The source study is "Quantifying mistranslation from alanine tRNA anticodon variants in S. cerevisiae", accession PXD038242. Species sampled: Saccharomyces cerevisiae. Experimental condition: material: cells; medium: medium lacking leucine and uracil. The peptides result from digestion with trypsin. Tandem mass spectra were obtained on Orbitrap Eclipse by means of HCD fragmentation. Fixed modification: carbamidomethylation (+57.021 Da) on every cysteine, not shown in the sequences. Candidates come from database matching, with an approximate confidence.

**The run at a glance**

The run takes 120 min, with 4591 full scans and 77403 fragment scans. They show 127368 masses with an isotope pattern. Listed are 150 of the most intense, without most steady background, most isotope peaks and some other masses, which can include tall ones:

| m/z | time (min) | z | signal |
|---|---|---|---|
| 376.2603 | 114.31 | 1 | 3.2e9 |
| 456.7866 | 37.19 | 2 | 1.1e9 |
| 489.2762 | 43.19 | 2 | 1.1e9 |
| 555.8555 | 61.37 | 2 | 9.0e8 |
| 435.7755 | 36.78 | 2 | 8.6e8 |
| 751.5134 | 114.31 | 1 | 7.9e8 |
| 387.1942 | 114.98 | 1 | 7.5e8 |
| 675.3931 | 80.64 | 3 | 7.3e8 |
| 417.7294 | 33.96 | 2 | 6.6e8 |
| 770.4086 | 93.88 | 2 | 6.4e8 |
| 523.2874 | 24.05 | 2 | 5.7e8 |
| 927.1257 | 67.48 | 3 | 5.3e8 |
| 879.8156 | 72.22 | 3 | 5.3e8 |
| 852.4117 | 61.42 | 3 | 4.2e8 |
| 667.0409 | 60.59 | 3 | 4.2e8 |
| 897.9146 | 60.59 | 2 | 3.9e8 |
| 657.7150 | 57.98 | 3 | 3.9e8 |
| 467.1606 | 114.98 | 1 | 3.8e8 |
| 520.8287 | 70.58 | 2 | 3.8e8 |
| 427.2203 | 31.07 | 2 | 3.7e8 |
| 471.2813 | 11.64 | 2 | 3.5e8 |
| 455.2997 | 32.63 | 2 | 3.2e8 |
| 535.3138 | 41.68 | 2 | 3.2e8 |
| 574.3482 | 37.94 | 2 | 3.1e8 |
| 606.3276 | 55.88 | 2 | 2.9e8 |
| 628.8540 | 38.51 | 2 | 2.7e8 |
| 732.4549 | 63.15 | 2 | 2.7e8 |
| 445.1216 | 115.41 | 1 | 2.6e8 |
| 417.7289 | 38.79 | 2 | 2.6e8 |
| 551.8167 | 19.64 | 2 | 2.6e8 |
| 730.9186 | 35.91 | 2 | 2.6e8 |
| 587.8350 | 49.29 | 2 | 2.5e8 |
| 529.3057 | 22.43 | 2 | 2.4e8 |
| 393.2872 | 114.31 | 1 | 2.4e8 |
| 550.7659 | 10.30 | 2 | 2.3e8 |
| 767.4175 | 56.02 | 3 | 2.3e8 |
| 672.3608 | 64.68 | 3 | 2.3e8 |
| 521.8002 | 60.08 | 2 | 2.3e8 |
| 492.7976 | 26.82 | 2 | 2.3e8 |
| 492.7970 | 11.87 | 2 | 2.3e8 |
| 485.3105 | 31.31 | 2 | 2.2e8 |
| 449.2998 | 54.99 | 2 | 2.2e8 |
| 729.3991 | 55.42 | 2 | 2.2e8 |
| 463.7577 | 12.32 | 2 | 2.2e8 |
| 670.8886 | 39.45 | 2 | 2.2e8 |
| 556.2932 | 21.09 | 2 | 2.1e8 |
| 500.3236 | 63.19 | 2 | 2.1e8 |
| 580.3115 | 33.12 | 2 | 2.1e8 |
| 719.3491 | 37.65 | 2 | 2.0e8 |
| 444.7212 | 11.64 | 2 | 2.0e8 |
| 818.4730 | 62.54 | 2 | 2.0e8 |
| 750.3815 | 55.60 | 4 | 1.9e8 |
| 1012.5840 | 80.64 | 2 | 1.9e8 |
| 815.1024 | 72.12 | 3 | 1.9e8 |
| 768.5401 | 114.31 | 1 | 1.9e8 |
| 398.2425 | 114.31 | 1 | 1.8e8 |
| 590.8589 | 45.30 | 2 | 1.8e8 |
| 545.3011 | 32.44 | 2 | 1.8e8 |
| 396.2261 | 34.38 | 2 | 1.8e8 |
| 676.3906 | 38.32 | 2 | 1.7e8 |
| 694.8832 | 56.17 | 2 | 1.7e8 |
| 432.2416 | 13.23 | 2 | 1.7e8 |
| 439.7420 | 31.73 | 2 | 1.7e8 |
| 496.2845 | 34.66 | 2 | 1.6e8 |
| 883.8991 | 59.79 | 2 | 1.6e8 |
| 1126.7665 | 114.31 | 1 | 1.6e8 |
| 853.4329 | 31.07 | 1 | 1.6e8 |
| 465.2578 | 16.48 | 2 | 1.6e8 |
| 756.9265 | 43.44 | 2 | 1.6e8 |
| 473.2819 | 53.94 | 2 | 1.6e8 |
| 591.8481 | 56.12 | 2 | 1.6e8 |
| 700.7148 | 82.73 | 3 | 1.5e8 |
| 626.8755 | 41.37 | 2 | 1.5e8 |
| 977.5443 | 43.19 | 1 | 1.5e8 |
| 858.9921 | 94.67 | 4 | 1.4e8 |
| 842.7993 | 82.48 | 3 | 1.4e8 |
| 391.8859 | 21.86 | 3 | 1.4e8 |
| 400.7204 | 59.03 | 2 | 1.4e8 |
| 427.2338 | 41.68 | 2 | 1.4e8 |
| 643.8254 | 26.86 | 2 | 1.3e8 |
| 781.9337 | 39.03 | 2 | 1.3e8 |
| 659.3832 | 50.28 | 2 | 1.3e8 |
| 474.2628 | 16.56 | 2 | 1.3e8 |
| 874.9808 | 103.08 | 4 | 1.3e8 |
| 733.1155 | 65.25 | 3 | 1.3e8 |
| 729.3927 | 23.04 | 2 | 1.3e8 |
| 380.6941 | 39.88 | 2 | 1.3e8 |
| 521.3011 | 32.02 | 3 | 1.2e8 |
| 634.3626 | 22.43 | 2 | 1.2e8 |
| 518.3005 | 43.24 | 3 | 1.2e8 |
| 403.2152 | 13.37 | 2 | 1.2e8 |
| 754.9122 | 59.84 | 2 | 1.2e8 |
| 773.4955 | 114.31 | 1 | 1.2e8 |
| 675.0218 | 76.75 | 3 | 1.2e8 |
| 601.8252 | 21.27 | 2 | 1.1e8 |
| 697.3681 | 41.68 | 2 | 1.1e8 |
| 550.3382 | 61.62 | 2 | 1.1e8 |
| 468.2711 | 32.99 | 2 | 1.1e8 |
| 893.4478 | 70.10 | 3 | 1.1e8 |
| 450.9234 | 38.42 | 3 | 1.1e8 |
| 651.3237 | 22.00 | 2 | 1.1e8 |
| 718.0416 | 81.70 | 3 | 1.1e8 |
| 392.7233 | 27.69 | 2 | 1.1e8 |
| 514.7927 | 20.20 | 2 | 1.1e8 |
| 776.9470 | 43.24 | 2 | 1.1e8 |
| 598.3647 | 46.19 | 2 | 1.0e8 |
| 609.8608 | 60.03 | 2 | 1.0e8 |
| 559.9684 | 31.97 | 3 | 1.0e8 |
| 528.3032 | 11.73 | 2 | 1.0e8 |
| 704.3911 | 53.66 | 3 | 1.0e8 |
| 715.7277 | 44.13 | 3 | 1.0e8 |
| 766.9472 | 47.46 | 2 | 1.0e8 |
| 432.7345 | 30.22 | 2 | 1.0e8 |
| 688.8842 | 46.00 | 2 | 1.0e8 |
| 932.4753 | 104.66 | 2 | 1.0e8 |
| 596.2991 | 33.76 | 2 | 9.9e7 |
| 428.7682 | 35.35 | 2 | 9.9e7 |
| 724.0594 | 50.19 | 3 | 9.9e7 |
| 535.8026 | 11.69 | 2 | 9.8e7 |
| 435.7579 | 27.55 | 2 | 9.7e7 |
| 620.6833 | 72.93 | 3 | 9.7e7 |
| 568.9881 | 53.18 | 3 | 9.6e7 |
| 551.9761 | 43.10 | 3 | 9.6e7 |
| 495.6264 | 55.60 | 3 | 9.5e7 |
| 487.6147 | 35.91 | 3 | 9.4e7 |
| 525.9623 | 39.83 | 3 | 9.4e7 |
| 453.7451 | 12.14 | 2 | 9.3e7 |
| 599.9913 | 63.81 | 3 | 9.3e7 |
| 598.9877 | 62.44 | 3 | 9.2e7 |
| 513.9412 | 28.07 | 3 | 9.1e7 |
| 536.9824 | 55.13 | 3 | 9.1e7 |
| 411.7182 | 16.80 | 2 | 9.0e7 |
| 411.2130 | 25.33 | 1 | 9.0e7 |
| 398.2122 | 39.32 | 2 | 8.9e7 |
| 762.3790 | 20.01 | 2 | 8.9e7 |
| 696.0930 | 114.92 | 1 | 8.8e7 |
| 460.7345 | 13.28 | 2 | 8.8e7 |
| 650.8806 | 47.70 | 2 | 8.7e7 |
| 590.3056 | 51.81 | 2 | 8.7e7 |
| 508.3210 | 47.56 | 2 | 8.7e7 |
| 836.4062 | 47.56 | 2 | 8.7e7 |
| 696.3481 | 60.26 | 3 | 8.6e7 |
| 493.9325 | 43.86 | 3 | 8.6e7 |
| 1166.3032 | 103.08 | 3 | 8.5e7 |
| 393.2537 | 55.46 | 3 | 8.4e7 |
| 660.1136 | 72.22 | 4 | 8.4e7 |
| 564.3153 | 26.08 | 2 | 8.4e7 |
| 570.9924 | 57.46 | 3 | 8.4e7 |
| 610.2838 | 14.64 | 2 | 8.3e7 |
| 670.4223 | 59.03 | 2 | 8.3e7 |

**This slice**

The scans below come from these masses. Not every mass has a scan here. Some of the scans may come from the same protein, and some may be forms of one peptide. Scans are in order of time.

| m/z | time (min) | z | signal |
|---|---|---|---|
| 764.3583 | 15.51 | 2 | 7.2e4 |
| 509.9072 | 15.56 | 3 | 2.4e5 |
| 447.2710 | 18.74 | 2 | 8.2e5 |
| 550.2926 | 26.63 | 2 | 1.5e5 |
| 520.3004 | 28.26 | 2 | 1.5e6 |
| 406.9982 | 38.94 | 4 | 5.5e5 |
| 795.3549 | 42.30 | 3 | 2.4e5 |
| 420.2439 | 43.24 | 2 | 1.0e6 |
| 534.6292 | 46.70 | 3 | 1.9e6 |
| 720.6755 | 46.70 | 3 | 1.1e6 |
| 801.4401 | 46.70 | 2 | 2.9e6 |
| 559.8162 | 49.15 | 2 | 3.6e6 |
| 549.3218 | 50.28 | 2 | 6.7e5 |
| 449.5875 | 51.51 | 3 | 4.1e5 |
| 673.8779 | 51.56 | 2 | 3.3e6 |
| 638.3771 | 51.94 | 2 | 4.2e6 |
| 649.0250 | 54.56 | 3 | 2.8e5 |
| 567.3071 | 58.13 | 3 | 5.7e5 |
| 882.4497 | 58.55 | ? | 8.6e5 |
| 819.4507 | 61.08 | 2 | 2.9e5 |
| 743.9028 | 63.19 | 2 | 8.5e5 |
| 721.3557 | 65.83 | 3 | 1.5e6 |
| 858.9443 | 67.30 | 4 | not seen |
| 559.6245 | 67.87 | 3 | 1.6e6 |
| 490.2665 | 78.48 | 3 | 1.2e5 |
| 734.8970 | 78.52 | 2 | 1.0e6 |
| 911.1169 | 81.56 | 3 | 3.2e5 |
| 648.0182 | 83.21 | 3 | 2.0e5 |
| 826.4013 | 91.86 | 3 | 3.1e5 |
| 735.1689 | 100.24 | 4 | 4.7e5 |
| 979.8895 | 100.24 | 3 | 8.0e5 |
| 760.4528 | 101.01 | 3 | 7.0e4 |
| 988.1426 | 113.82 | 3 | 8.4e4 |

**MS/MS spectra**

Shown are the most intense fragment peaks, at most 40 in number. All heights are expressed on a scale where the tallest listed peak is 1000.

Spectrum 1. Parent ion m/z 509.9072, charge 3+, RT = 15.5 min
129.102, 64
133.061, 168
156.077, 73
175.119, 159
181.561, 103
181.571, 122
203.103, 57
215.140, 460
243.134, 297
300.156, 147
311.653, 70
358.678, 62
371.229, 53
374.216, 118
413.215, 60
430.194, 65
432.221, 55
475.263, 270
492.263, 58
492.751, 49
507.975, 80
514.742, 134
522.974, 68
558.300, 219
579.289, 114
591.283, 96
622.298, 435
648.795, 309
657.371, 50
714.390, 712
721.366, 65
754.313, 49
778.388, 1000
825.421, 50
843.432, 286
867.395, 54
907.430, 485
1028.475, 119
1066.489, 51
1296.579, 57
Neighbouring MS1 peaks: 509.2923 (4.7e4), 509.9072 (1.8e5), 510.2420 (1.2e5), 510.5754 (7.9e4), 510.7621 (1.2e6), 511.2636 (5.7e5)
Explained peaks:
m/z 133.061: y1
m/z 203.103: a2
m/z 591.283: b10++
m/z 648.795: b11++
m/z 754.313: b6
m/z 867.395: b7
m/z 1296.579: b11
First choice: TEDHRDISGK(+42.01)DVN [strong, 90%]
Protein: Ubiquitin carboxyl-terminal hydrolase 1 (UBP1, P25037)
Further peaks fit a co-eluting peptide: IEGVM(+15.99)TAQR [z=2] - y1 175.119, b2 243.134, b3 300.156, y3 374.216, y4 475.263, y5 622.298, y6 721.366, y7 778.388, y8 907.430

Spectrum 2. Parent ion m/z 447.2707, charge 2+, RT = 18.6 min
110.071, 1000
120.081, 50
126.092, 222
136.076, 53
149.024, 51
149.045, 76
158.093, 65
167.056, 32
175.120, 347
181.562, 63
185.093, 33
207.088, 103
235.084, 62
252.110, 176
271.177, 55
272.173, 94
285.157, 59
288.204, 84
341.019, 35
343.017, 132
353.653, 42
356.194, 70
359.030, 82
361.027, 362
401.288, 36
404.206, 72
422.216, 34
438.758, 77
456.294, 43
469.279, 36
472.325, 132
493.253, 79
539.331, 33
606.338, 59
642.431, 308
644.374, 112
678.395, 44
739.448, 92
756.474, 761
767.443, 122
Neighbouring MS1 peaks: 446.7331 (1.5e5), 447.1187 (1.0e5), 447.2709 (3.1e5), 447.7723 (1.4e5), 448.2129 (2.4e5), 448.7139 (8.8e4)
Explained peaks:
m/z 110.071: H immonium
m/z 126.092: K(ac)-NH3 immonium
m/z 158.093: y1-NH3
m/z 175.120: y1
m/z 235.084: b2-NH3
m/z 252.110: b2
m/z 271.177: y2-NH3
m/z 285.157: internal-NK(+42.01)
m/z 288.204: y2
m/z 356.194: internal-NK(+42.01)A
m/z 401.288: y3
m/z 404.206: b3-H2O
m/z 422.216: b3
m/z 438.758: p-NH3++
m/z 469.279: internal-NK(+42.01)AL
m/z 472.325: y4
m/z 493.253: b4
m/z 606.338: b5
m/z 642.431: y5
m/z 739.448: y6-NH3
m/z 756.474: y6
First choice: HNK(+42.01)ALLR [very strong, 99%]
Protein: Mitochondrial glycine transporter YMC1 (YMC1, P32331)

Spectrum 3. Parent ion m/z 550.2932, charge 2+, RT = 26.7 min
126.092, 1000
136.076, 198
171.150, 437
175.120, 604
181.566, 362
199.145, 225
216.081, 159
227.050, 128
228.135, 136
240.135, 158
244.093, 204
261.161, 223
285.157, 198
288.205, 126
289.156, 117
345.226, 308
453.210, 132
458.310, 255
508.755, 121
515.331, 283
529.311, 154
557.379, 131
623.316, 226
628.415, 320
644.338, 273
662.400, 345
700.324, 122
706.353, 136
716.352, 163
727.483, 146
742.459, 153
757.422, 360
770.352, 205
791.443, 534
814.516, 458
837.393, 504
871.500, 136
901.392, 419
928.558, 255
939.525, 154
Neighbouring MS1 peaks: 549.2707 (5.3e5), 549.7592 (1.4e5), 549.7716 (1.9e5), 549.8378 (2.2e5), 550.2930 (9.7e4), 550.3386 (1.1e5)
Explained peaks:
m/z 126.092: K(ac)-NH3 immonium
m/z 175.120: y1
m/z 244.093: b3
m/z 529.311: y4
m/z 644.338: y5
m/z 757.422: y6
First choice: GGEVLDSK(+42.01)PR [very strong, 99%]
Protein: DNA-binding protein RAP1 (RAP1, P11938)

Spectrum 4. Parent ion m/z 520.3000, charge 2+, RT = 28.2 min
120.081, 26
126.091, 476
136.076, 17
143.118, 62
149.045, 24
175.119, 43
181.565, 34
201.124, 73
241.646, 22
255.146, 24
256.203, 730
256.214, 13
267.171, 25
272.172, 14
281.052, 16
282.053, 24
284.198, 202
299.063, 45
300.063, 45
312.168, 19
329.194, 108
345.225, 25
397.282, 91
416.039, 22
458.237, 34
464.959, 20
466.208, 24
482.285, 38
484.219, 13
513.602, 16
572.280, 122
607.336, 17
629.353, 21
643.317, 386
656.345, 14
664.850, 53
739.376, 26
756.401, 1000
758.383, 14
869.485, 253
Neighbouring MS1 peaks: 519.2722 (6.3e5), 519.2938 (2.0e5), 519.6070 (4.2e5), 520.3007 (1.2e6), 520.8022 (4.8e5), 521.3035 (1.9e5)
Explained peaks:
m/z 126.091: K(ac)-NH3 immonium
m/z 143.118: a1
m/z 175.119: y1
m/z 255.146: y2-NH3
m/z 256.203: a2
m/z 267.171: b2-NH3
m/z 272.172: y2
m/z 284.198: b2
m/z 312.168: y3-NH3
m/z 329.194: y3
m/z 397.282: b3
m/z 458.237: y4
m/z 572.280: y5
m/z 643.317: y6
m/z 739.376: y7-NH3
m/z 756.401: y7
m/z 869.485: y8
First choice: K(+42.01)LLANEGPR [very strong, 99%]
Protein: Mitochondrial glycine transporter YMC1 (YMC1, P32331)

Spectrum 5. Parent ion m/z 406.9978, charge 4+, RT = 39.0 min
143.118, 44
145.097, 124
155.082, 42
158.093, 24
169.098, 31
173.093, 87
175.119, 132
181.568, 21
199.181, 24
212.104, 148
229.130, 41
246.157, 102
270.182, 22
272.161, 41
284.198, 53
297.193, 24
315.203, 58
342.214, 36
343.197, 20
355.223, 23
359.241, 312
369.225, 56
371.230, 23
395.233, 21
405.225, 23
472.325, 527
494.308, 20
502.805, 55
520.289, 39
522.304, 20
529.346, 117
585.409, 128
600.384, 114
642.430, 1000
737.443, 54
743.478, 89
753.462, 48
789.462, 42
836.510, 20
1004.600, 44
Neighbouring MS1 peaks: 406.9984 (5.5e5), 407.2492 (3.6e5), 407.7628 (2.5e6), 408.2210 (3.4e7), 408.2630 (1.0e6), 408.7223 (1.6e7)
Explained peaks:
m/z 143.118: K(ac) immonium
m/z 158.093: y1-NH3
m/z 169.098: internal-PA
m/z 175.119: y1
m/z 229.130: y2-NH3
m/z 246.157: y2
m/z 270.182: b2
m/z 272.161: internal-K(+42.01)T
m/z 284.198: internal-GIL
m/z 342.214: y3-NH3
m/z 359.241: y3
m/z 369.225: y7++
m/z 371.230: b3
m/z 395.233: b7++
m/z 405.225: internal-HPAV
m/z 472.325: y4
m/z 502.805: y10++
m/z 522.304: internal-K(+42.01)TLH
m/z 529.346: y5
m/z 600.384: y6
m/z 737.443: y7
m/z 789.462: b7
m/z 836.510: y8
m/z 1004.600: y10
First choice: VK(+42.01)TLHPAVHAGILAR [moderate, 75%]; alternatively (+42.01)-VKTLHPAVHAGILAR [very weak, 25%]
Protein: Bifunctional purine biosynthesis protein ADE16 (ADE16, P54113)

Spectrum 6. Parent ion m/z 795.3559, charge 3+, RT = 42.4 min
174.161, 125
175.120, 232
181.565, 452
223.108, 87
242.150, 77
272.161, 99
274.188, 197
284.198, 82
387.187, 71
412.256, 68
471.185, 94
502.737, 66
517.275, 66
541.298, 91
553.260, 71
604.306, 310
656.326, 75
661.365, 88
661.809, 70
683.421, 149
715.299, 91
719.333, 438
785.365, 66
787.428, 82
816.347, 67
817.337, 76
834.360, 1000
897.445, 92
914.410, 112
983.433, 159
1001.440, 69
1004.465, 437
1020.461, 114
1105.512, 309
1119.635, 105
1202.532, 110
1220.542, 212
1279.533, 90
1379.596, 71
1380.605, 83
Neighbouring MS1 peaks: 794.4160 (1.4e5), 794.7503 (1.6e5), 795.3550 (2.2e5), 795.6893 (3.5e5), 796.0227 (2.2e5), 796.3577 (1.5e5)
Explained peaks:
m/z 175.120: y1
m/z 242.150: internal-LQ
m/z 272.161: internal-TK(+42.01)
m/z 274.188: y2
m/z 284.198: b3
m/z 387.187: internal-DTK(+42.01)
m/z 412.256: b4
m/z 502.737: y8++
m/z 517.275: y4
m/z 541.298: b5
m/z 553.260: y9++
m/z 604.306: y5
m/z 656.326: b6
m/z 719.333: y6
m/z 785.365: b7
m/z 816.347: y7-H2O
m/z 817.337: y7-NH3
m/z 834.360: y7
m/z 914.410: b8
m/z 983.433: b9-H2O
m/z 1001.440: b9
m/z 1004.465: y8
m/z 1105.512: y9
m/z 1202.532: y10-H2O
m/z 1220.542: y10
m/z 1279.533: b11
First choice: IGLQEDEESYDTK(+42.01)DDSNEVR [very strong, 99%]
Protein: RQC trigger complex subunit CUE3 (CUE3, P53137)

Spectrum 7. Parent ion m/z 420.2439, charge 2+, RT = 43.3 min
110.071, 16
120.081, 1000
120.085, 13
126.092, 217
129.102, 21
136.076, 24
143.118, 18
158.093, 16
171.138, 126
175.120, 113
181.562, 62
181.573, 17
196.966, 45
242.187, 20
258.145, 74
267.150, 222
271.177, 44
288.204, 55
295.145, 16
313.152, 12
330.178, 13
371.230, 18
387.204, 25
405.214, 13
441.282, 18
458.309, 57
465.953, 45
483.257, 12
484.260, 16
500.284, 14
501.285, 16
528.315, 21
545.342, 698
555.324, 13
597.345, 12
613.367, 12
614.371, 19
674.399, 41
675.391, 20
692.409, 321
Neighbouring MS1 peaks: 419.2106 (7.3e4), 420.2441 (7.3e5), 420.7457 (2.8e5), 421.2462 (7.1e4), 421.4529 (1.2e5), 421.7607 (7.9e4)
Explained peaks: none
First choice: no peptide assigned

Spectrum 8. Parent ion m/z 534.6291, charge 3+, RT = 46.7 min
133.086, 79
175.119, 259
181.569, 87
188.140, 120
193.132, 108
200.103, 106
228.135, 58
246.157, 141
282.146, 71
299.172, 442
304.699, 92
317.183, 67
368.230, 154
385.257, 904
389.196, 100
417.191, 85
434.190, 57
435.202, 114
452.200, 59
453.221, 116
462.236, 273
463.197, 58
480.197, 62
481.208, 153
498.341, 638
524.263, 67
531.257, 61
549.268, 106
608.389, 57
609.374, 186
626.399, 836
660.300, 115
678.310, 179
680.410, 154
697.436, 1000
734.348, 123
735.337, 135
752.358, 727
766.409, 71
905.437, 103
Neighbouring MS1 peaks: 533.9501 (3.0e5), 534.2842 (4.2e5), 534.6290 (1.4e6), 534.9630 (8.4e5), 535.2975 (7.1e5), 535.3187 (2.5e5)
Explained peaks:
m/z 175.119: y1
m/z 193.132: y3++
m/z 200.103: internal-AQ
m/z 228.135: internal-GK(+42.01)
m/z 282.146: b2-NH3
m/z 299.172: b2
m/z 368.230: y3-NH3
m/z 385.257: y3
m/z 453.221: b7++
m/z 462.236: b3
m/z 498.341: y4
m/z 531.257: b4-H2O
m/z 549.268: b4
m/z 609.374: y5-NH3
m/z 626.399: y5
m/z 660.300: b5-H2O
m/z 678.310: b5
m/z 680.410: y6-NH3
m/z 697.436: y6
m/z 735.337: b6
m/z 905.437: b7
First choice: K(+42.01)QYSEGK(+42.01)AQLPLR [moderate, 80%]; alternatively none of these [very weak, 20%]
Protein: Bifunctional purine biosynthesis protein ADE16 (ADE16, P54113), if the peptide is right

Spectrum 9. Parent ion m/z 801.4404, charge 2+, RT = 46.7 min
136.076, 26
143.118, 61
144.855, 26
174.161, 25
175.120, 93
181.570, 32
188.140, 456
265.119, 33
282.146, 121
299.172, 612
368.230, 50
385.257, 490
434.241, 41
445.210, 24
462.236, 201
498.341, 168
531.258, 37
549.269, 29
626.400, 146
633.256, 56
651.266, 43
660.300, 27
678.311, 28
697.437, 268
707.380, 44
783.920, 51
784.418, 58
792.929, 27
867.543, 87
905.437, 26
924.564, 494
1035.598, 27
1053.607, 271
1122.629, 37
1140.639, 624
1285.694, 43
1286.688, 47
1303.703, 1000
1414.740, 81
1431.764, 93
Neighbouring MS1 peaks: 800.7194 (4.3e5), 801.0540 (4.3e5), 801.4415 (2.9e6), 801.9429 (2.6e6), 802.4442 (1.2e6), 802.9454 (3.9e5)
Explained peaks:
m/z 136.076: Y immonium
m/z 143.118: a1
m/z 175.120: y1
m/z 282.146: b2-NH3
m/z 299.172: b2
m/z 368.230: y3-NH3
m/z 385.257: y3
m/z 434.241: a3
m/z 445.210: b3-NH3
m/z 462.236: b3
m/z 498.341: y4
m/z 531.258: b4-H2O
m/z 549.269: b4
m/z 626.400: y5
m/z 660.300: b5-H2O
m/z 678.311: b5
m/z 697.437: y6
m/z 707.380: y12-H2O++
m/z 792.929: p-NH3++
m/z 867.543: y7
m/z 905.437: b7
m/z 924.564: y8
m/z 1035.598: y9-H2O
m/z 1053.607: y9
m/z 1122.629: y10-H2O
m/z 1140.639: y10
m/z 1285.694: y11-H2O
m/z 1286.688: y11-NH3
m/z 1303.703: y11
m/z 1414.740: y12-NH3
m/z 1431.764: y12
First choice: K(+42.01)QYSEGK(+42.01)AQLPLR [strong, 90%]
Protein: Bifunctional purine biosynthesis protein ADE16 (ADE16, P54113)

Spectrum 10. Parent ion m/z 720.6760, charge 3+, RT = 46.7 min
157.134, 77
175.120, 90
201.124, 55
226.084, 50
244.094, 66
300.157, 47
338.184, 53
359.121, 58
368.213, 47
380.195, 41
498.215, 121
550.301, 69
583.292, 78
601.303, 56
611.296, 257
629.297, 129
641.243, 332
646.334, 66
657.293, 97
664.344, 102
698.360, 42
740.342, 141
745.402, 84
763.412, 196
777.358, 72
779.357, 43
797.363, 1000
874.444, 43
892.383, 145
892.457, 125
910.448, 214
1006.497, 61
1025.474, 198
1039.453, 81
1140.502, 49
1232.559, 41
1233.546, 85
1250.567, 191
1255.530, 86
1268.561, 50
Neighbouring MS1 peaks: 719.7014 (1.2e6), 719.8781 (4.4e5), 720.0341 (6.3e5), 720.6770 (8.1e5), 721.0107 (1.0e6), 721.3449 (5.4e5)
Explained peaks:
m/z 175.120: y1
m/z 226.084: internal-EN-H2O
m/z 244.094: internal-EN
m/z 300.157: internal-IGE
m/z 338.184: y2
m/z 359.121: internal-NED
m/z 380.195: b3
m/z 498.215: y3
m/z 550.301: b4
m/z 611.296: y4
m/z 646.334: b5-H2O
m/z 664.344: b5
m/z 740.342: y5
m/z 745.402: b6-H2O
m/z 763.412: b6
m/z 779.357: y6-H2O
m/z 797.363: y6
m/z 874.444: b7-H2O
m/z 892.457: b7
m/z 910.448: y7
m/z 1006.497: b8
m/z 1025.474: y8
m/z 1232.559: b10-H2O
m/z 1233.546: b10-NH3
m/z 1250.567: b10
m/z 1268.561: y10
First choice: ELHK(+42.01)NVENEDIGELCYR [very strong, 99%]
Protein: Protein HGH1 (HGH1, P48362)

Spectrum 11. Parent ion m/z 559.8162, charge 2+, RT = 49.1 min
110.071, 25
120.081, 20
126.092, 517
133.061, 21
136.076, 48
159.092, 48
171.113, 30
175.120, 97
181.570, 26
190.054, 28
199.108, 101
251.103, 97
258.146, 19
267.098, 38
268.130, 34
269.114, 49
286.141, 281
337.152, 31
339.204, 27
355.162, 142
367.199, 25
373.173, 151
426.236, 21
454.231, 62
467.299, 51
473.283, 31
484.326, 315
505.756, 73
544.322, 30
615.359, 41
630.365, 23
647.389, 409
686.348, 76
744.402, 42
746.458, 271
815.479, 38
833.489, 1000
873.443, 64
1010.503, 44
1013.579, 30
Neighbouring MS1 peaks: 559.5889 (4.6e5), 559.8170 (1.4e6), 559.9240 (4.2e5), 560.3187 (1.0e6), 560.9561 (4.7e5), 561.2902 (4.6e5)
Explained peaks:
m/z 126.092: K(ac)-NH3 immonium
m/z 136.076: Y immonium
m/z 175.120: y1
m/z 258.146: a2
m/z 268.130: b2-H2O
m/z 269.114: b2-NH3
m/z 286.141: b2
m/z 355.162: b3-H2O
m/z 373.173: b3
m/z 454.231: b4-H2O
m/z 467.299: y4-NH3
m/z 484.326: y4
m/z 630.365: y5-NH3
m/z 647.389: y5
m/z 746.458: y6
m/z 815.479: y7-H2O
m/z 833.489: y7
First choice: DK(+42.01)SVYPLVR [very strong, 99%]
Protein: Protein HGH1 (HGH1, P48362)

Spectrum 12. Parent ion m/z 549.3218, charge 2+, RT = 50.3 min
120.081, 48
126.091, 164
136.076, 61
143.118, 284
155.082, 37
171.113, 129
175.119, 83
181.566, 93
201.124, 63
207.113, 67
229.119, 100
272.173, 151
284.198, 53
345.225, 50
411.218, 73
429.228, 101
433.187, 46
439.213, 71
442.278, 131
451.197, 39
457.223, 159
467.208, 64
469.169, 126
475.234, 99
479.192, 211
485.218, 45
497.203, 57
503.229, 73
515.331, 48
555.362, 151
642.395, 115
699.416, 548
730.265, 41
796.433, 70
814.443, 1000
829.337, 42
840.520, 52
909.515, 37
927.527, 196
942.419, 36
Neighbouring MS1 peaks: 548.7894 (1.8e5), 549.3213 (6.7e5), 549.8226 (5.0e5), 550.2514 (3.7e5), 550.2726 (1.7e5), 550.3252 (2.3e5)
Explained peaks:
m/z 126.091: K(ac)-NH3 immonium
m/z 143.118: a2
m/z 171.113: b2
m/z 175.119: y1
m/z 201.124: internal-SL
m/z 229.119: internal-ID
m/z 272.173: y2
m/z 284.198: b3
m/z 442.278: y3
m/z 555.362: y4
m/z 642.395: y5
m/z 699.416: y6
m/z 796.433: y7-H2O
m/z 814.443: y7
m/z 909.515: y8-H2O
m/z 927.527: y8
First choice: GLIDGSLK(+42.01)PR [very strong, 99%]
Protein: RQC trigger complex subunit CUE3 (CUE3, P53137)

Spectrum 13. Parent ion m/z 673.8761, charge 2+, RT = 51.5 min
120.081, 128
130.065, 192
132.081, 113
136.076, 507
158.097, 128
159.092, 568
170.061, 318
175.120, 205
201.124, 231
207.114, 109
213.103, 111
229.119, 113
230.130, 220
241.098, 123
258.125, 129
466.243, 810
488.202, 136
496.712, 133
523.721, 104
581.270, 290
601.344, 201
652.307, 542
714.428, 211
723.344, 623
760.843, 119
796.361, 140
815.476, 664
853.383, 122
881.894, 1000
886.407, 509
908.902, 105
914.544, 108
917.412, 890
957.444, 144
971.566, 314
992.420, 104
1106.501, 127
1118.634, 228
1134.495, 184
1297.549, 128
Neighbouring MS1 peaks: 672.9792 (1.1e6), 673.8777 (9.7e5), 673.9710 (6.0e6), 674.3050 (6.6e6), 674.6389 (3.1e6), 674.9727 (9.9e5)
Explained peaks:
m/z 120.081: F immonium
m/z 175.120: y1
m/z 201.124: a2
m/z 229.119: b2
m/z 601.344: y4
m/z 714.428: y5
m/z 815.476: y6
m/z 914.544: y7
m/z 971.566: y8
m/z 1118.634: y9
First choice: EVFGVTLQQK(+42.01)R [very strong, 99%]
Protein: Bifunctional purine biosynthesis protein ADE16 (ADE16, P54113)

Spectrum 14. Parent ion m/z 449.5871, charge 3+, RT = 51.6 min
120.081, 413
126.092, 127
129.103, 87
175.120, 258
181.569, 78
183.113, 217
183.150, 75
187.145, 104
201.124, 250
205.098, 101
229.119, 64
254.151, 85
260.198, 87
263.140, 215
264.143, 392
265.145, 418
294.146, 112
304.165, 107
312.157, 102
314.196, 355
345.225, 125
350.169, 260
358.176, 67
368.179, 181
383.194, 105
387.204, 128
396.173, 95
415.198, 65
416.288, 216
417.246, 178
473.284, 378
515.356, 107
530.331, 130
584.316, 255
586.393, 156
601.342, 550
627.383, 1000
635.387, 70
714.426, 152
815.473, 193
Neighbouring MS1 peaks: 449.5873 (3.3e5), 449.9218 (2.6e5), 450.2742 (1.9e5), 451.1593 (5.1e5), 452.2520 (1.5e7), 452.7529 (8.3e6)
Same neutral mass as scan 13, at another charge and at about the same time. The peaks in common include scan 13's b2, y1, y4, y5 and y6.
Explained peaks:
m/z 120.081: F immonium
m/z 126.092: K(ac)-NH3 immonium
m/z 175.120: y1
m/z 201.124: a2
m/z 229.119: b2
m/z 304.165: internal-VFG
m/z 345.225: y2
m/z 358.176: b3-H2O
m/z 415.198: b4-H2O
m/z 473.284: y3
m/z 584.316: y4-NH3
m/z 601.342: y4
m/z 714.426: y5
m/z 815.473: y6
First choice: EVFGVTLQQK(+42.01)R [very strong, 99%]
Protein: Bifunctional purine biosynthesis protein ADE16 (ADE16, P54113)

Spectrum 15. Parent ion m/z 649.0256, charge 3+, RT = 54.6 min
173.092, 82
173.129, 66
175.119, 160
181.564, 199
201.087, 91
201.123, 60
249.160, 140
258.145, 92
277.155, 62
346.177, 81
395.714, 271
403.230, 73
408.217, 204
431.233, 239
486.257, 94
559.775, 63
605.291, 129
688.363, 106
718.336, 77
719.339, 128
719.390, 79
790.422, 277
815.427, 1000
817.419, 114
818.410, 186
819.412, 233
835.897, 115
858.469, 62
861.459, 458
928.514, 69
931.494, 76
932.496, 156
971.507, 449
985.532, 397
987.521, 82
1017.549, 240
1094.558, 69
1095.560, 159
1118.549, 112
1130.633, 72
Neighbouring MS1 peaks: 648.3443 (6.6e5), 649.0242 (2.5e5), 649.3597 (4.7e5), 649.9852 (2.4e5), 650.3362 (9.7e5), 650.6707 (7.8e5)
Explained peaks:
m/z 173.129: internal-LS-CO
m/z 175.119: y1
m/z 201.123: internal-LS
m/z 395.714: b8++
m/z 403.230: y3
m/z 408.217: y7++
m/z 431.233: b9++
m/z 605.291: y5
m/z 719.390: b7
m/z 790.422: b8
m/z 815.427: y7
m/z 861.459: b9
m/z 928.514: y8
m/z 985.532: y9
m/z 1017.549: b11
m/z 1130.633: b12
First choice: K(+42.01)HVSPAGAAVGLPLSDVER [very strong, 99%]
Protein: Bifunctional purine biosynthesis protein ADE16 (ADE16, P54113)

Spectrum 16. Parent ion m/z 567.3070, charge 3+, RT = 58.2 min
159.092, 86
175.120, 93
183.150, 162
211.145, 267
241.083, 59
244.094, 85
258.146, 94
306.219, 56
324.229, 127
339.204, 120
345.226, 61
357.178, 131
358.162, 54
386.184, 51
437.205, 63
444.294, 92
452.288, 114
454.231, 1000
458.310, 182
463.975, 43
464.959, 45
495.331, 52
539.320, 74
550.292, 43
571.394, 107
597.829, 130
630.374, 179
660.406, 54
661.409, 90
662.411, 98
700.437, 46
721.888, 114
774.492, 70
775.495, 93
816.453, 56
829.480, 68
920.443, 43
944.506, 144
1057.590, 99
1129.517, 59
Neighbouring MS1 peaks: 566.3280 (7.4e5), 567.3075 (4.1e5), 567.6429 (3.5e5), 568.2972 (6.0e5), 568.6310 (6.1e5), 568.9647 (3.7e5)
Explained peaks:
m/z 175.120: y1
m/z 258.146: b2
m/z 345.226: y2
m/z 358.162: internal-LDE
m/z 386.184: internal-FTH
m/z 458.310: y3
m/z 571.394: y4
m/z 597.829: y9++
m/z 700.437: y5
m/z 721.888: y11++
m/z 829.480: y6
m/z 944.506: y7
m/z 1057.590: y8
m/z 1129.517: b9
First choice: SK(+42.01)FTHLDEEILK(+42.01)R [strong, 90%]
Protein: Ubiquitin carboxyl-terminal hydrolase 1 (UBP1, P25037)

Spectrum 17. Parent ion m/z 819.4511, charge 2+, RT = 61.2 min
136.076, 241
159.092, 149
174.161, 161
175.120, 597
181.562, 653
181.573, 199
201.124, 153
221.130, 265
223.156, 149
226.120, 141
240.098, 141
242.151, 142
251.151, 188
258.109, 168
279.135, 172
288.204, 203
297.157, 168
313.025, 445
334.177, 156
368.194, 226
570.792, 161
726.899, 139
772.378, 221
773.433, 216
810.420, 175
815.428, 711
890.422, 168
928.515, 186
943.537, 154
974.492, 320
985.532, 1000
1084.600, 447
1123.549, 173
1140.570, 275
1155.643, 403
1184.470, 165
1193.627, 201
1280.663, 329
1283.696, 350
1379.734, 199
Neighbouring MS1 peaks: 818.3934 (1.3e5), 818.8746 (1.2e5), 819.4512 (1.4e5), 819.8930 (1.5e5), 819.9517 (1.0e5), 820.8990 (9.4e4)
Relative to scan 15, the neutral mass is about 307.17 Da lighter. The peaks in common include scan 15's y1, y7, y8 and y9.
Explained peaks:
m/z 175.120: y1
m/z 226.120: internal-PAG
m/z 242.151: internal-AAV
m/z 297.157: internal-PAGA
m/z 368.194: internal-PAGAA
m/z 815.428: y7
m/z 928.515: y8
m/z 985.532: y9
m/z 1084.600: y10
m/z 1155.643: y11
m/z 1283.696: y13
First choice: VSPAGAAVGLPLSDVER [strong, 90%]
Protein: Bifunctional purine biosynthesis protein ADE16 (ADE16, P54113)

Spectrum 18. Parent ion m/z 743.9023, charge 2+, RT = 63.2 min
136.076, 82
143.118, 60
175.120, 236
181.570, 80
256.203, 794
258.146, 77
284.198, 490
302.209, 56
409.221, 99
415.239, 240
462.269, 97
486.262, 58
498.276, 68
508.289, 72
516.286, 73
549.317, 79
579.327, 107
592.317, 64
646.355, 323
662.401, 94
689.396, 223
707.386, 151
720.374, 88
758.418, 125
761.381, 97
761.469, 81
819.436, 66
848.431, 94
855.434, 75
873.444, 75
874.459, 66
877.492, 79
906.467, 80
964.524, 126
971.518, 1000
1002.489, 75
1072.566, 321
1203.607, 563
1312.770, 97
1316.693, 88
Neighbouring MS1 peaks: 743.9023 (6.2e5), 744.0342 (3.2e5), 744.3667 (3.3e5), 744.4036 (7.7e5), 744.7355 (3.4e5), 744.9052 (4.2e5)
Explained peaks:
m/z 143.118: a1
m/z 175.120: y1
m/z 256.203: a2
m/z 284.198: b2
m/z 415.239: b3
m/z 486.262: y9++
m/z 498.276: b4-H2O
m/z 516.286: b4
m/z 646.355: y6
m/z 761.381: y7
m/z 874.459: y8
m/z 971.518: y9
m/z 1072.566: y10
m/z 1203.607: y11
m/z 1316.693: y12
First choice: K(+42.01)LMTPLDGITAER [very strong, 99%]
Protein: Ubiquitin carboxyl-terminal hydrolase 1 (UBP1, P25037)

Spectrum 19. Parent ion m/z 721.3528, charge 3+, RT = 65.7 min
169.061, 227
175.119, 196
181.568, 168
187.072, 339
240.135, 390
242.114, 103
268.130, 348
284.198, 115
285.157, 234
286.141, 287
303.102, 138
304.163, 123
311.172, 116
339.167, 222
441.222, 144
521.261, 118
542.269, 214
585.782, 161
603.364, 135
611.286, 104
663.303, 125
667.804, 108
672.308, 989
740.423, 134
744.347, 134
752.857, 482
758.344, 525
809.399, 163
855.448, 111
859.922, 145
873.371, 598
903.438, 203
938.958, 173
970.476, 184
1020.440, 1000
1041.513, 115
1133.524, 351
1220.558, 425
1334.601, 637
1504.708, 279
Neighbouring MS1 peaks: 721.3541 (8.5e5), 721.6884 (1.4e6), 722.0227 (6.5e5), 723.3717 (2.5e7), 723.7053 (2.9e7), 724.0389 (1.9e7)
Explained peaks:
m/z 169.061: b2-H2O
m/z 175.119: y1
m/z 187.072: b2
m/z 268.130: b3-H2O
m/z 284.198: internal-IK(+42.01)
m/z 285.157: internal-K(+42.01)N
m/z 286.141: b3
m/z 304.163: y2
m/z 339.167: b4-H2O
m/z 441.222: y3
m/z 542.269: y4
m/z 667.804: y11++
m/z 744.347: y12-NH3++
m/z 752.857: y12++
m/z 758.344: y6
m/z 809.399: y13++
m/z 859.922: y14++
m/z 873.371: y7
m/z 903.438: y15++
m/z 938.958: y16++
m/z 1020.440: y8
m/z 1133.524: y9
m/z 1220.558: y10
m/z 1334.601: y11
m/z 1504.708: y12
First choice: EGVASTIK(+42.01)NSLFDSETHER [very strong, 99%]
Protein: Protein HGH1 (HGH1, P48362)

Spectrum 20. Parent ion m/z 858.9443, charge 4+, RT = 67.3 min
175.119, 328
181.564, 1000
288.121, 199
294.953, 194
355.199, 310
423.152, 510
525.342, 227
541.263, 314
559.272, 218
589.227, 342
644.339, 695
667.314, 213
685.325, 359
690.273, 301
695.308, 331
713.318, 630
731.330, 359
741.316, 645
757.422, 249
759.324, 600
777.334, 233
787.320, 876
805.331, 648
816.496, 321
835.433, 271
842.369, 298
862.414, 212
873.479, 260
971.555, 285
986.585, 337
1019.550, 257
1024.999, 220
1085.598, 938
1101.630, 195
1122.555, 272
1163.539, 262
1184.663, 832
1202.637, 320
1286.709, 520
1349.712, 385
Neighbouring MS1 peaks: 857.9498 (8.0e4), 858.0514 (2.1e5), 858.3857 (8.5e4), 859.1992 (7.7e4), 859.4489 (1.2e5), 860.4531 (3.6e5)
Explained peaks: none
First choice: none found

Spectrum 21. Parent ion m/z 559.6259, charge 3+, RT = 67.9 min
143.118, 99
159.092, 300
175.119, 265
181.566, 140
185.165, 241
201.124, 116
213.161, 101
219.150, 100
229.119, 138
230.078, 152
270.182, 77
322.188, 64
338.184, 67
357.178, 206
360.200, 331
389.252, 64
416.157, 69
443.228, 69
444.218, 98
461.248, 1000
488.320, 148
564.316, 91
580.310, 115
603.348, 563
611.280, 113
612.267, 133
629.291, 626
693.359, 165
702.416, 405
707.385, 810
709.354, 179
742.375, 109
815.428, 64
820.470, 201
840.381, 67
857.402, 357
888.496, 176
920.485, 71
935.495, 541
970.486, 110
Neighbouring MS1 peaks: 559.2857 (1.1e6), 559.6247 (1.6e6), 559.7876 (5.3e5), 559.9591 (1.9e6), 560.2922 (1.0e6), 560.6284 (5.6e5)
Explained peaks:
m/z 143.118: K(ac) immonium
m/z 175.119: y1
m/z 201.124: internal-VT
m/z 229.119: internal-ID
m/z 357.178: b3
m/z 360.200: y3
m/z 443.228: internal-K(+42.01)SNA
m/z 444.218: y4-NH3
m/z 461.248: y4
m/z 611.280: b6-H2O
m/z 612.267: b6-NH3
m/z 629.291: b6
m/z 707.385: y6
m/z 742.375: b7
m/z 820.470: y7
m/z 840.381: b8-NH3
m/z 857.402: b8
m/z 935.495: y8
m/z 970.486: b9
First choice: ADK(+42.01)SNAIDLFVTGQR [moderate, 75%]; alternatively (+42.01)-ADKSNAIDLFVTGQR [very weak, 20%]
Protein: Bifunctional purine biosynthesis protein ADE16 (ADE16, P54113)

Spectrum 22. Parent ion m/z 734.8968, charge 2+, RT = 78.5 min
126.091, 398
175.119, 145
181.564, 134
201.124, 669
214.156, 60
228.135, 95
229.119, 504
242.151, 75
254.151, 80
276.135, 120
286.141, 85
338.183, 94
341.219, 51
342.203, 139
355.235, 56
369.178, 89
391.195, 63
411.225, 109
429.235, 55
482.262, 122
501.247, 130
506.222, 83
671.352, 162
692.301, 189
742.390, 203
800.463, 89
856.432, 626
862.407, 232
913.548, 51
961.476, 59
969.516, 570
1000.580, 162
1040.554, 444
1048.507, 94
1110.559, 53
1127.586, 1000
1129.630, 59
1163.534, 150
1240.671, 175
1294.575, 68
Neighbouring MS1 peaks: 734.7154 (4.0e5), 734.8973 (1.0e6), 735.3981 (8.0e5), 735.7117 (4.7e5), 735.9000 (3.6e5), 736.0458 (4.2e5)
Explained peaks:
m/z 126.091: K(ac)-NH3 immonium
m/z 175.119: y1
m/z 201.124: a2
m/z 214.156: internal-AK(+42.01)-CO
m/z 228.135: internal-LN
m/z 229.119: b2
m/z 242.151: internal-AK(+42.01)
m/z 338.183: y2
m/z 342.203: b3
m/z 411.225: b4-H2O
m/z 429.235: b4
m/z 482.262: b5-H2O
m/z 501.247: y3
m/z 671.352: y4
m/z 742.390: y5
m/z 856.432: y6
m/z 969.516: y7
m/z 1040.554: y8
m/z 1110.559: y9-NH3
m/z 1127.586: y9
m/z 1240.671: y10
First choice: DLLSALNAK(+42.01)YYR [very strong, 99%]
Protein: Ubiquitin carboxyl-terminal hydrolase 1 (UBP1, P25037)

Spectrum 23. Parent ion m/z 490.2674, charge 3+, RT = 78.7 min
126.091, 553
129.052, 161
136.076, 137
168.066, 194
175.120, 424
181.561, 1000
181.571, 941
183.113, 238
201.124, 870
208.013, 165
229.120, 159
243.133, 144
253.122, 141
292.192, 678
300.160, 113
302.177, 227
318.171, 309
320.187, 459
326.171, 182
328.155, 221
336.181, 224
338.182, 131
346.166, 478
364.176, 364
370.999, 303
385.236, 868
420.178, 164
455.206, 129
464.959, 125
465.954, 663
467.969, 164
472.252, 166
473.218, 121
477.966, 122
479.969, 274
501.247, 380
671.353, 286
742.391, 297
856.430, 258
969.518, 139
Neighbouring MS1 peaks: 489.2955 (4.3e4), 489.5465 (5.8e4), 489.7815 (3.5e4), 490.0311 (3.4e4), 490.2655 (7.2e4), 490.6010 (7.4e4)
The same neutral mass as scan 22, at another charge and at about the same time. The peaks in common include that scan's b2, y1, y2, y3, y4, y5, y6 and y7.
Explained peaks:
m/z 126.091: K(ac)-NH3 immonium
m/z 136.076: Y immonium
m/z 175.120: y1
m/z 201.124: a2
m/z 229.120: b2
m/z 336.181: y4++
m/z 338.182: y2
m/z 501.247: y3
m/z 671.353: y4
m/z 742.391: y5
m/z 856.430: y6
m/z 969.518: y7
First choice: DLLSALNAK(+42.01)YYR [very strong, 99%]
Protein: Ubiquitin carboxyl-terminal hydrolase 1 (UBP1, P25037)

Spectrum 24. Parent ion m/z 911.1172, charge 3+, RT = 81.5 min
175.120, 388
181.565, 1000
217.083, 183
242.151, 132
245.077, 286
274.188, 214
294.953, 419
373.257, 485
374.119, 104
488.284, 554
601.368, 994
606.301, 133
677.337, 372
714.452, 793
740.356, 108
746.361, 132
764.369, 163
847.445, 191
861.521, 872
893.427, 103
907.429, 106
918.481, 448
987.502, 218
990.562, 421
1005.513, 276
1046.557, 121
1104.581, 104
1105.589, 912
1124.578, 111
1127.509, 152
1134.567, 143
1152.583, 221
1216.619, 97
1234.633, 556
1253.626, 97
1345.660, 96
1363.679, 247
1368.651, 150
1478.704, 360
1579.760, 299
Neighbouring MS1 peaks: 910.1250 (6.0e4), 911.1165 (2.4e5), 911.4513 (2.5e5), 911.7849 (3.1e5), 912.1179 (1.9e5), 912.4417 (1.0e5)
Explained peaks:
m/z 175.120: y1
m/z 217.083: internal-TD
m/z 242.151: b3
m/z 245.077: internal-DE
m/z 274.188: y2
m/z 373.257: y3
m/z 374.119: internal-DEE
m/z 488.284: y4
m/z 601.368: y5
m/z 606.301: internal-PSHNK(+42.01)
m/z 677.337: b7
m/z 714.452: y6
m/z 847.445: b8
m/z 861.521: y7
m/z 907.429: y15++
m/z 918.481: b9
m/z 987.502: b10-H2O
m/z 990.562: y8
m/z 1005.513: b10
m/z 1105.589: y9
m/z 1134.567: b11-H2O
m/z 1152.583: b11
m/z 1216.619: y10-H2O
m/z 1234.633: y10
m/z 1253.626: b12
m/z 1345.660: y11-H2O
m/z 1363.679: y11
m/z 1368.651: b13
m/z 1478.704: y12
m/z 1579.760: y13
First choice: GALPSHNK(+42.01)ASFTDEEDEFILDVVR [very strong, 99%]
Protein: DNA-binding protein RAP1 (RAP1, P11938)

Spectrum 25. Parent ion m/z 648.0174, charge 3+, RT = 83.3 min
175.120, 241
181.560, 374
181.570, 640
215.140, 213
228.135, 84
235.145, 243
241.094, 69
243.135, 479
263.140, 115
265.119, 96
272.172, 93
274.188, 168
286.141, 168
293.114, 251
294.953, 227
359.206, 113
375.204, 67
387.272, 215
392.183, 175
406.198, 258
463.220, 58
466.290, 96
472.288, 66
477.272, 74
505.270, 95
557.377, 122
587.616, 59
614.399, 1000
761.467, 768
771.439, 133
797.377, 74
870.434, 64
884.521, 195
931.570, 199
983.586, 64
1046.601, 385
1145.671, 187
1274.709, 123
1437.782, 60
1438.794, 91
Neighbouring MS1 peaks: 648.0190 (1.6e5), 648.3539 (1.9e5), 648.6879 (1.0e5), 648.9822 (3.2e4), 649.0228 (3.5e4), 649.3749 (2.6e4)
Explained peaks:
m/z 175.120: y1
m/z 215.140: a2
m/z 228.135: internal-GK(+42.01)
m/z 235.145: internal-YV-CO
m/z 243.135: b2
m/z 263.140: internal-YV
m/z 265.119: internal-EY-CO
m/z 274.188: y2
m/z 286.141: internal-DK(+42.01)
m/z 293.114: internal-EY
m/z 375.204: internal-K(+42.01)FG
m/z 387.272: y3
m/z 392.183: internal-EYV
m/z 406.198: b3
m/z 466.290: y7++
m/z 477.272: a4
m/z 505.270: b4
m/z 557.377: y4
m/z 614.399: y5
m/z 761.467: y6
m/z 797.377: b6
m/z 931.570: y7
m/z 1046.601: y8
m/z 1145.671: y9
m/z 1274.709: y10
m/z 1437.782: y11
m/z 1438.794: y11 isotope
First choice: LEYVYEVDK(+42.01)FGK(+42.01)LVR [strong, 90%]
Protein: DNA-binding protein RAP1 (RAP1, P11938)

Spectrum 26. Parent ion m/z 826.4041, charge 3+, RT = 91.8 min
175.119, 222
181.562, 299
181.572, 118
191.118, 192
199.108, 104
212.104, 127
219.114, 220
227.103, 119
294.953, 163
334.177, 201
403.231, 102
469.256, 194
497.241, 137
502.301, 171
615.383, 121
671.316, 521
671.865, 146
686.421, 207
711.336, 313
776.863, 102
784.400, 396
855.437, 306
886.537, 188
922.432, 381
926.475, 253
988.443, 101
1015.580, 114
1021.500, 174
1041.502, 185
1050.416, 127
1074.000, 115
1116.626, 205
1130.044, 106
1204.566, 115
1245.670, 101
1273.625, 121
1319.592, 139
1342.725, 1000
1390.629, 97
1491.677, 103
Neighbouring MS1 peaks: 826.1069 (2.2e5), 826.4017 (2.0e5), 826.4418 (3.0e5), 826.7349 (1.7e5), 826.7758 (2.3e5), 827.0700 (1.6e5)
Explained peaks:
m/z 175.119: y1
m/z 191.118: a2
m/z 219.114: b2
m/z 469.256: y3
m/z 502.301: b4
m/z 671.316: y5
m/z 784.400: y6
m/z 855.437: y7
m/z 926.475: y8
m/z 988.443: y17++
m/z 1041.502: y9
m/z 1130.044: y19++
m/z 1204.566: y10
m/z 1273.625: b11
m/z 1319.592: y11
m/z 1390.629: y12
m/z 1491.677: y13
First choice: FALK(+42.01)AFEHTADYDAAISDFFR [very strong, 99%]
Protein: Bifunctional purine biosynthesis protein ADE16 (ADE16, P54113)

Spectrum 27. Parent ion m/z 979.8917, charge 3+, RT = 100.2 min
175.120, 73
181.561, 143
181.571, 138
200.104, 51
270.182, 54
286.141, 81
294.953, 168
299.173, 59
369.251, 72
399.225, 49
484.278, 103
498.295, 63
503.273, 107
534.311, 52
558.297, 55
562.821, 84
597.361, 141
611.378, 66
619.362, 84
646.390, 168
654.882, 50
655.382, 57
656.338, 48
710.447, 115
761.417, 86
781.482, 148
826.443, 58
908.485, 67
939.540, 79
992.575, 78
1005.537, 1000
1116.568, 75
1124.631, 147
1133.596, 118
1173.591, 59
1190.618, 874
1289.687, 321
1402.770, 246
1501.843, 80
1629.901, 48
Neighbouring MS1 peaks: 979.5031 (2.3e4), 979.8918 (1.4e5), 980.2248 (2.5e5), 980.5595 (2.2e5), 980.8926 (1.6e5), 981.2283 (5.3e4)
Explained peaks:
m/z 175.120: y1
m/z 200.104: internal-AQ
m/z 270.182: internal-VK(+42.01)
m/z 286.141: internal-K(+42.01)D
m/z 299.173: internal-AQV
m/z 369.251: b3
m/z 399.225: internal-K(+42.01)DL
m/z 484.278: b4
m/z 498.295: internal-VK(+42.01)DL
m/z 503.273: y8++
m/z 534.311: b11++
m/z 558.297: y9-H2O++
m/z 562.821: b12++
m/z 597.361: b5
m/z 619.362: b13++
m/z 646.390: y5
m/z 654.882: b14++
m/z 655.382: b14++ isotope
m/z 710.447: b6
m/z 761.417: y6
m/z 781.482: b7
m/z 908.485: y7
m/z 992.575: b10-H2O
m/z 1005.537: y8
m/z 1116.568: y9-NH3
m/z 1124.631: b12
m/z 1133.596: y9
m/z 1173.591: y10-NH3
m/z 1190.618: y10
m/z 1289.687: y11
m/z 1402.770: y12
m/z 1501.843: y13
m/z 1629.901: y14
First choice: VVK(+42.01)DLLAGTAGGIAQVLVGQPFDTTK(+42.01)VR [weak, 55%]; alternatively (+42.01)-VVKDLLAGTAGGIAQVLVGQPFDTTK(+42.01)VR [very weak, 30%]; alternatively none of these [very weak, 15%]
Protein: Mitochondrial glycine transporter YMC1 (YMC1, P32331)

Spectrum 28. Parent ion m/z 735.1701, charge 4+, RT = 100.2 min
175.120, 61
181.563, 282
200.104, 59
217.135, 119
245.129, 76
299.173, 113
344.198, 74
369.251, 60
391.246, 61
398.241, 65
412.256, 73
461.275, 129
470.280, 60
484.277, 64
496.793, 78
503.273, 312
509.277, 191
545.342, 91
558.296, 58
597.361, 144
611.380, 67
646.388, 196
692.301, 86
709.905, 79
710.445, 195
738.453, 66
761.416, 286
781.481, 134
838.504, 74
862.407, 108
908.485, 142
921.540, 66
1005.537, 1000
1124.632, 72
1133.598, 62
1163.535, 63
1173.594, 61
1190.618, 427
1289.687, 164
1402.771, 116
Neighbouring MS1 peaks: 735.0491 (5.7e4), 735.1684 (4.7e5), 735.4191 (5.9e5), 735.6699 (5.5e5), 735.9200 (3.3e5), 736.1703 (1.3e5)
Explained peaks:
m/z 175.120: y1
m/z 200.104: internal-AQ
m/z 217.135: internal-PF-CO
m/z 245.129: internal-PF
m/z 299.173: internal-AQV
m/z 369.251: b3
m/z 391.246: b7++
m/z 398.241: internal-LVGQ
m/z 412.256: internal-IAQV
m/z 461.275: b9-H2O++
m/z 470.280: b9++
m/z 484.277: b4
m/z 496.793: b10-H2O++
m/z 503.273: y8++
m/z 545.342: y4
m/z 558.296: y9-H2O++
m/z 597.361: b5
m/z 646.388: y5
m/z 709.905: b15-H2O++
m/z 710.445: b6
m/z 761.416: y6
m/z 781.481: b7
m/z 838.504: b8
m/z 908.485: y7
m/z 921.540: b9-H2O
m/z 1005.537: y8
m/z 1124.632: b12
m/z 1133.598: y9
m/z 1173.594: y10-NH3
m/z 1190.618: y10
m/z 1289.687: y11
m/z 1402.771: y12
First choice: VVK(+42.01)DLLAGTAGGIAQVLVGQPFDTTK(+42.01)VR [moderate, 70%]; alternatively (+42.01)-VVKDLLAGTAGGIAQVLVGQPFDTTK(+42.01)VR [very weak, 20%]; alternatively none of these [very weak, 10%]
Protein: Mitochondrial glycine transporter YMC1 (YMC1, P32331)

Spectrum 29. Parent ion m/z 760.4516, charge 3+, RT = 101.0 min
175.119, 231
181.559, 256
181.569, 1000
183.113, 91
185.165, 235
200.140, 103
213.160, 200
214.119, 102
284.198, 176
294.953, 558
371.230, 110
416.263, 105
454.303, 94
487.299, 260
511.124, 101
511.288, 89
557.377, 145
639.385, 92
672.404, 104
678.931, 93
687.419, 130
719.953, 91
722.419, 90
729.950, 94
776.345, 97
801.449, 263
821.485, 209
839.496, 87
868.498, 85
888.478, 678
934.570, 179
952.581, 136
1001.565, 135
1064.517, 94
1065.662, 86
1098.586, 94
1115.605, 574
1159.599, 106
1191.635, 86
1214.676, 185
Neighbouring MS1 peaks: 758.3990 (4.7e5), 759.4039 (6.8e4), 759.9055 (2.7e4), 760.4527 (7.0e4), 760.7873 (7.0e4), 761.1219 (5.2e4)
Explained peaks:
m/z 175.119: y1
m/z 185.165: a2
m/z 213.160: b2
m/z 214.119: internal-VN
m/z 284.198: internal-K(+42.01)L
m/z 371.230: internal-GVTI
m/z 454.303: b4
m/z 557.377: y4
m/z 639.385: b6
m/z 672.404: y5
m/z 801.449: y6
m/z 821.485: b8-H2O
m/z 839.496: b8
m/z 888.478: y7
m/z 934.570: b9-H2O
m/z 952.581: b9
m/z 1001.565: y8
m/z 1065.662: b10
m/z 1098.586: y9-NH3
m/z 1115.605: y9
m/z 1214.676: y10
First choice: VIIQQGVTILVNLSEDK(+42.01)LVR [very strong, 99%]
Protein: Protein HGH1 (HGH1, P48362)

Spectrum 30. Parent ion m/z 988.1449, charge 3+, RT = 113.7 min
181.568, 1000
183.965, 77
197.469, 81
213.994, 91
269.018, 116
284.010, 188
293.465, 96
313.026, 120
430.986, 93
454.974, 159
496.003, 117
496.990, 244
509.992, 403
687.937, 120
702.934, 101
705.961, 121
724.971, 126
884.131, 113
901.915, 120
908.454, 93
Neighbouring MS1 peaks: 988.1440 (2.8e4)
Explained peaks: none
First choice: unknown

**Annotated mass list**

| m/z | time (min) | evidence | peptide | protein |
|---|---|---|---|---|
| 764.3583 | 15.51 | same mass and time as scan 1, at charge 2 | TEDHRDISGK(+42.01)DVN | UBP1 |
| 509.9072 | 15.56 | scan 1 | TEDHRDISGK(+42.01)DVN | UBP1 |
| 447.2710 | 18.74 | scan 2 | HNK(+42.01)ALLR | YMC1 |
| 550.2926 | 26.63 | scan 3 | GGEVLDSK(+42.01)PR | RAP1 |
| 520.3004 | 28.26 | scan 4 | K(+42.01)LLANEGPR | YMC1 |
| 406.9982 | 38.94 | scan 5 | VK(+42.01)TLHPAVHAGILAR (site uncertain) | ADE16 |
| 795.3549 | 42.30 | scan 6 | IGLQEDEESYDTK(+42.01)DDSNEVR | CUE3 |
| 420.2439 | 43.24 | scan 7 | unlabelled | - |
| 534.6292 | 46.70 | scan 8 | K(+42.01)QYSEGK(+42.01)AQLPLR (uncertain) | ADE16, if the peptide is right |
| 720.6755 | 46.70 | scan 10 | ELHK(+42.01)NVENEDIGELCYR | HGH1 |
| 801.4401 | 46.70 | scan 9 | K(+42.01)QYSEGK(+42.01)AQLPLR | ADE16 |
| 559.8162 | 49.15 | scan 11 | DK(+42.01)SVYPLVR | HGH1 |
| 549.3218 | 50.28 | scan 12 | GLIDGSLK(+42.01)PR | CUE3 |
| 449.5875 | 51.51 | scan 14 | EVFGVTLQQK(+42.01)R | ADE16 |
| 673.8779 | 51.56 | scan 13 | EVFGVTLQQK(+42.01)R | ADE16 |
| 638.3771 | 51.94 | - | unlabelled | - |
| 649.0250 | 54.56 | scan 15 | K(+42.01)HVSPAGAAVGLPLSDVER | ADE16 |
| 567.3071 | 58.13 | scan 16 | SK(+42.01)FTHLDEEILK(+42.01)R | UBP1 |
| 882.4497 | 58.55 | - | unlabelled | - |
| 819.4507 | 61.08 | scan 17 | VSPAGAAVGLPLSDVER | ADE16 |
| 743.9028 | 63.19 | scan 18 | K(+42.01)LMTPLDGITAER | UBP1 |
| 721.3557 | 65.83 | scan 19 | EGVASTIK(+42.01)NSLFDSETHER | HGH1 |
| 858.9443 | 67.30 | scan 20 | unlabelled | - |
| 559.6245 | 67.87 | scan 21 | ADK(+42.01)SNAIDLFVTGQR (site uncertain) | ADE16 |
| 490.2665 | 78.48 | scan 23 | DLLSALNAK(+42.01)YYR | UBP1 |
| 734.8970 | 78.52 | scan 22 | DLLSALNAK(+42.01)YYR | UBP1 |
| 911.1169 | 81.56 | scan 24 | GALPSHNK(+42.01)ASFTDEEDEFILDVVR | RAP1 |
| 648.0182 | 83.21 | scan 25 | LEYVYEVDK(+42.01)FGK(+42.01)LVR | RAP1 |
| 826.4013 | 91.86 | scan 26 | FALK(+42.01)AFEHTADYDAAISDFFR | ADE16 |
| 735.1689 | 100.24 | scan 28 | VVK(+42.01)DLLAGTAGGIAQVLVGQPFDTTK(+42.01)VR (site uncertain) | YMC1 |
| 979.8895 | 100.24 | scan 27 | VVK(+42.01)DLLAGTAGGIAQVLVGQPFDTTK(+42.01)VR (site uncertain) | YMC1 |
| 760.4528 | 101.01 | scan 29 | VIIQQGVTILVNLSEDK(+42.01)LVR | HGH1 |
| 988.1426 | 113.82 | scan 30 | unlabelled | - |

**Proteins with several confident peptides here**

- Scans 1, 16, 18, 22 and 23: 4 peptides of Ubiquitin carboxyl-terminal hydrolase 1 (UBP1, P25037). These scans cover residues 84-96, 205-216, 322-334 and 797-809 of its 809 residues.
- Scans 2, 4, 27 and 28: 3 peptides of Mitochondrial glycine transporter YMC1 (YMC1, P32331). These scans cover residues 25-52, 68-76 and 172-178 of its 307 residues.
- Scans 3, 24 and 25: 3 peptides of DNA-binding protein RAP1 (RAP1, P11938). These scans cover residues 157-166, 353-376 and 415-429 of its 827 residues.
- Scans 5, 9, 13, 14, 15, 17, 21 and 26: 7 peptides of Bifunctional purine biosynthesis protein ADE16 (ADE16, P54113). These scans cover residues 66-80, 173-206, 266-284, 379-389 and 484-498 of its 591 residues. Scan 8 may belong here too.
- Scans 6 and 12: 2 peptides of RQC trigger complex subunit CUE3 (CUE3, P53137). These scans cover residues 147-156 and 453-472 of its 624 residues.
- Scans 10, 11, 19 and 29: 4 peptides of Protein HGH1 (HGH1, P48362). These scans cover residues 63-82, 229-247 and 322-347 of its 394 residues.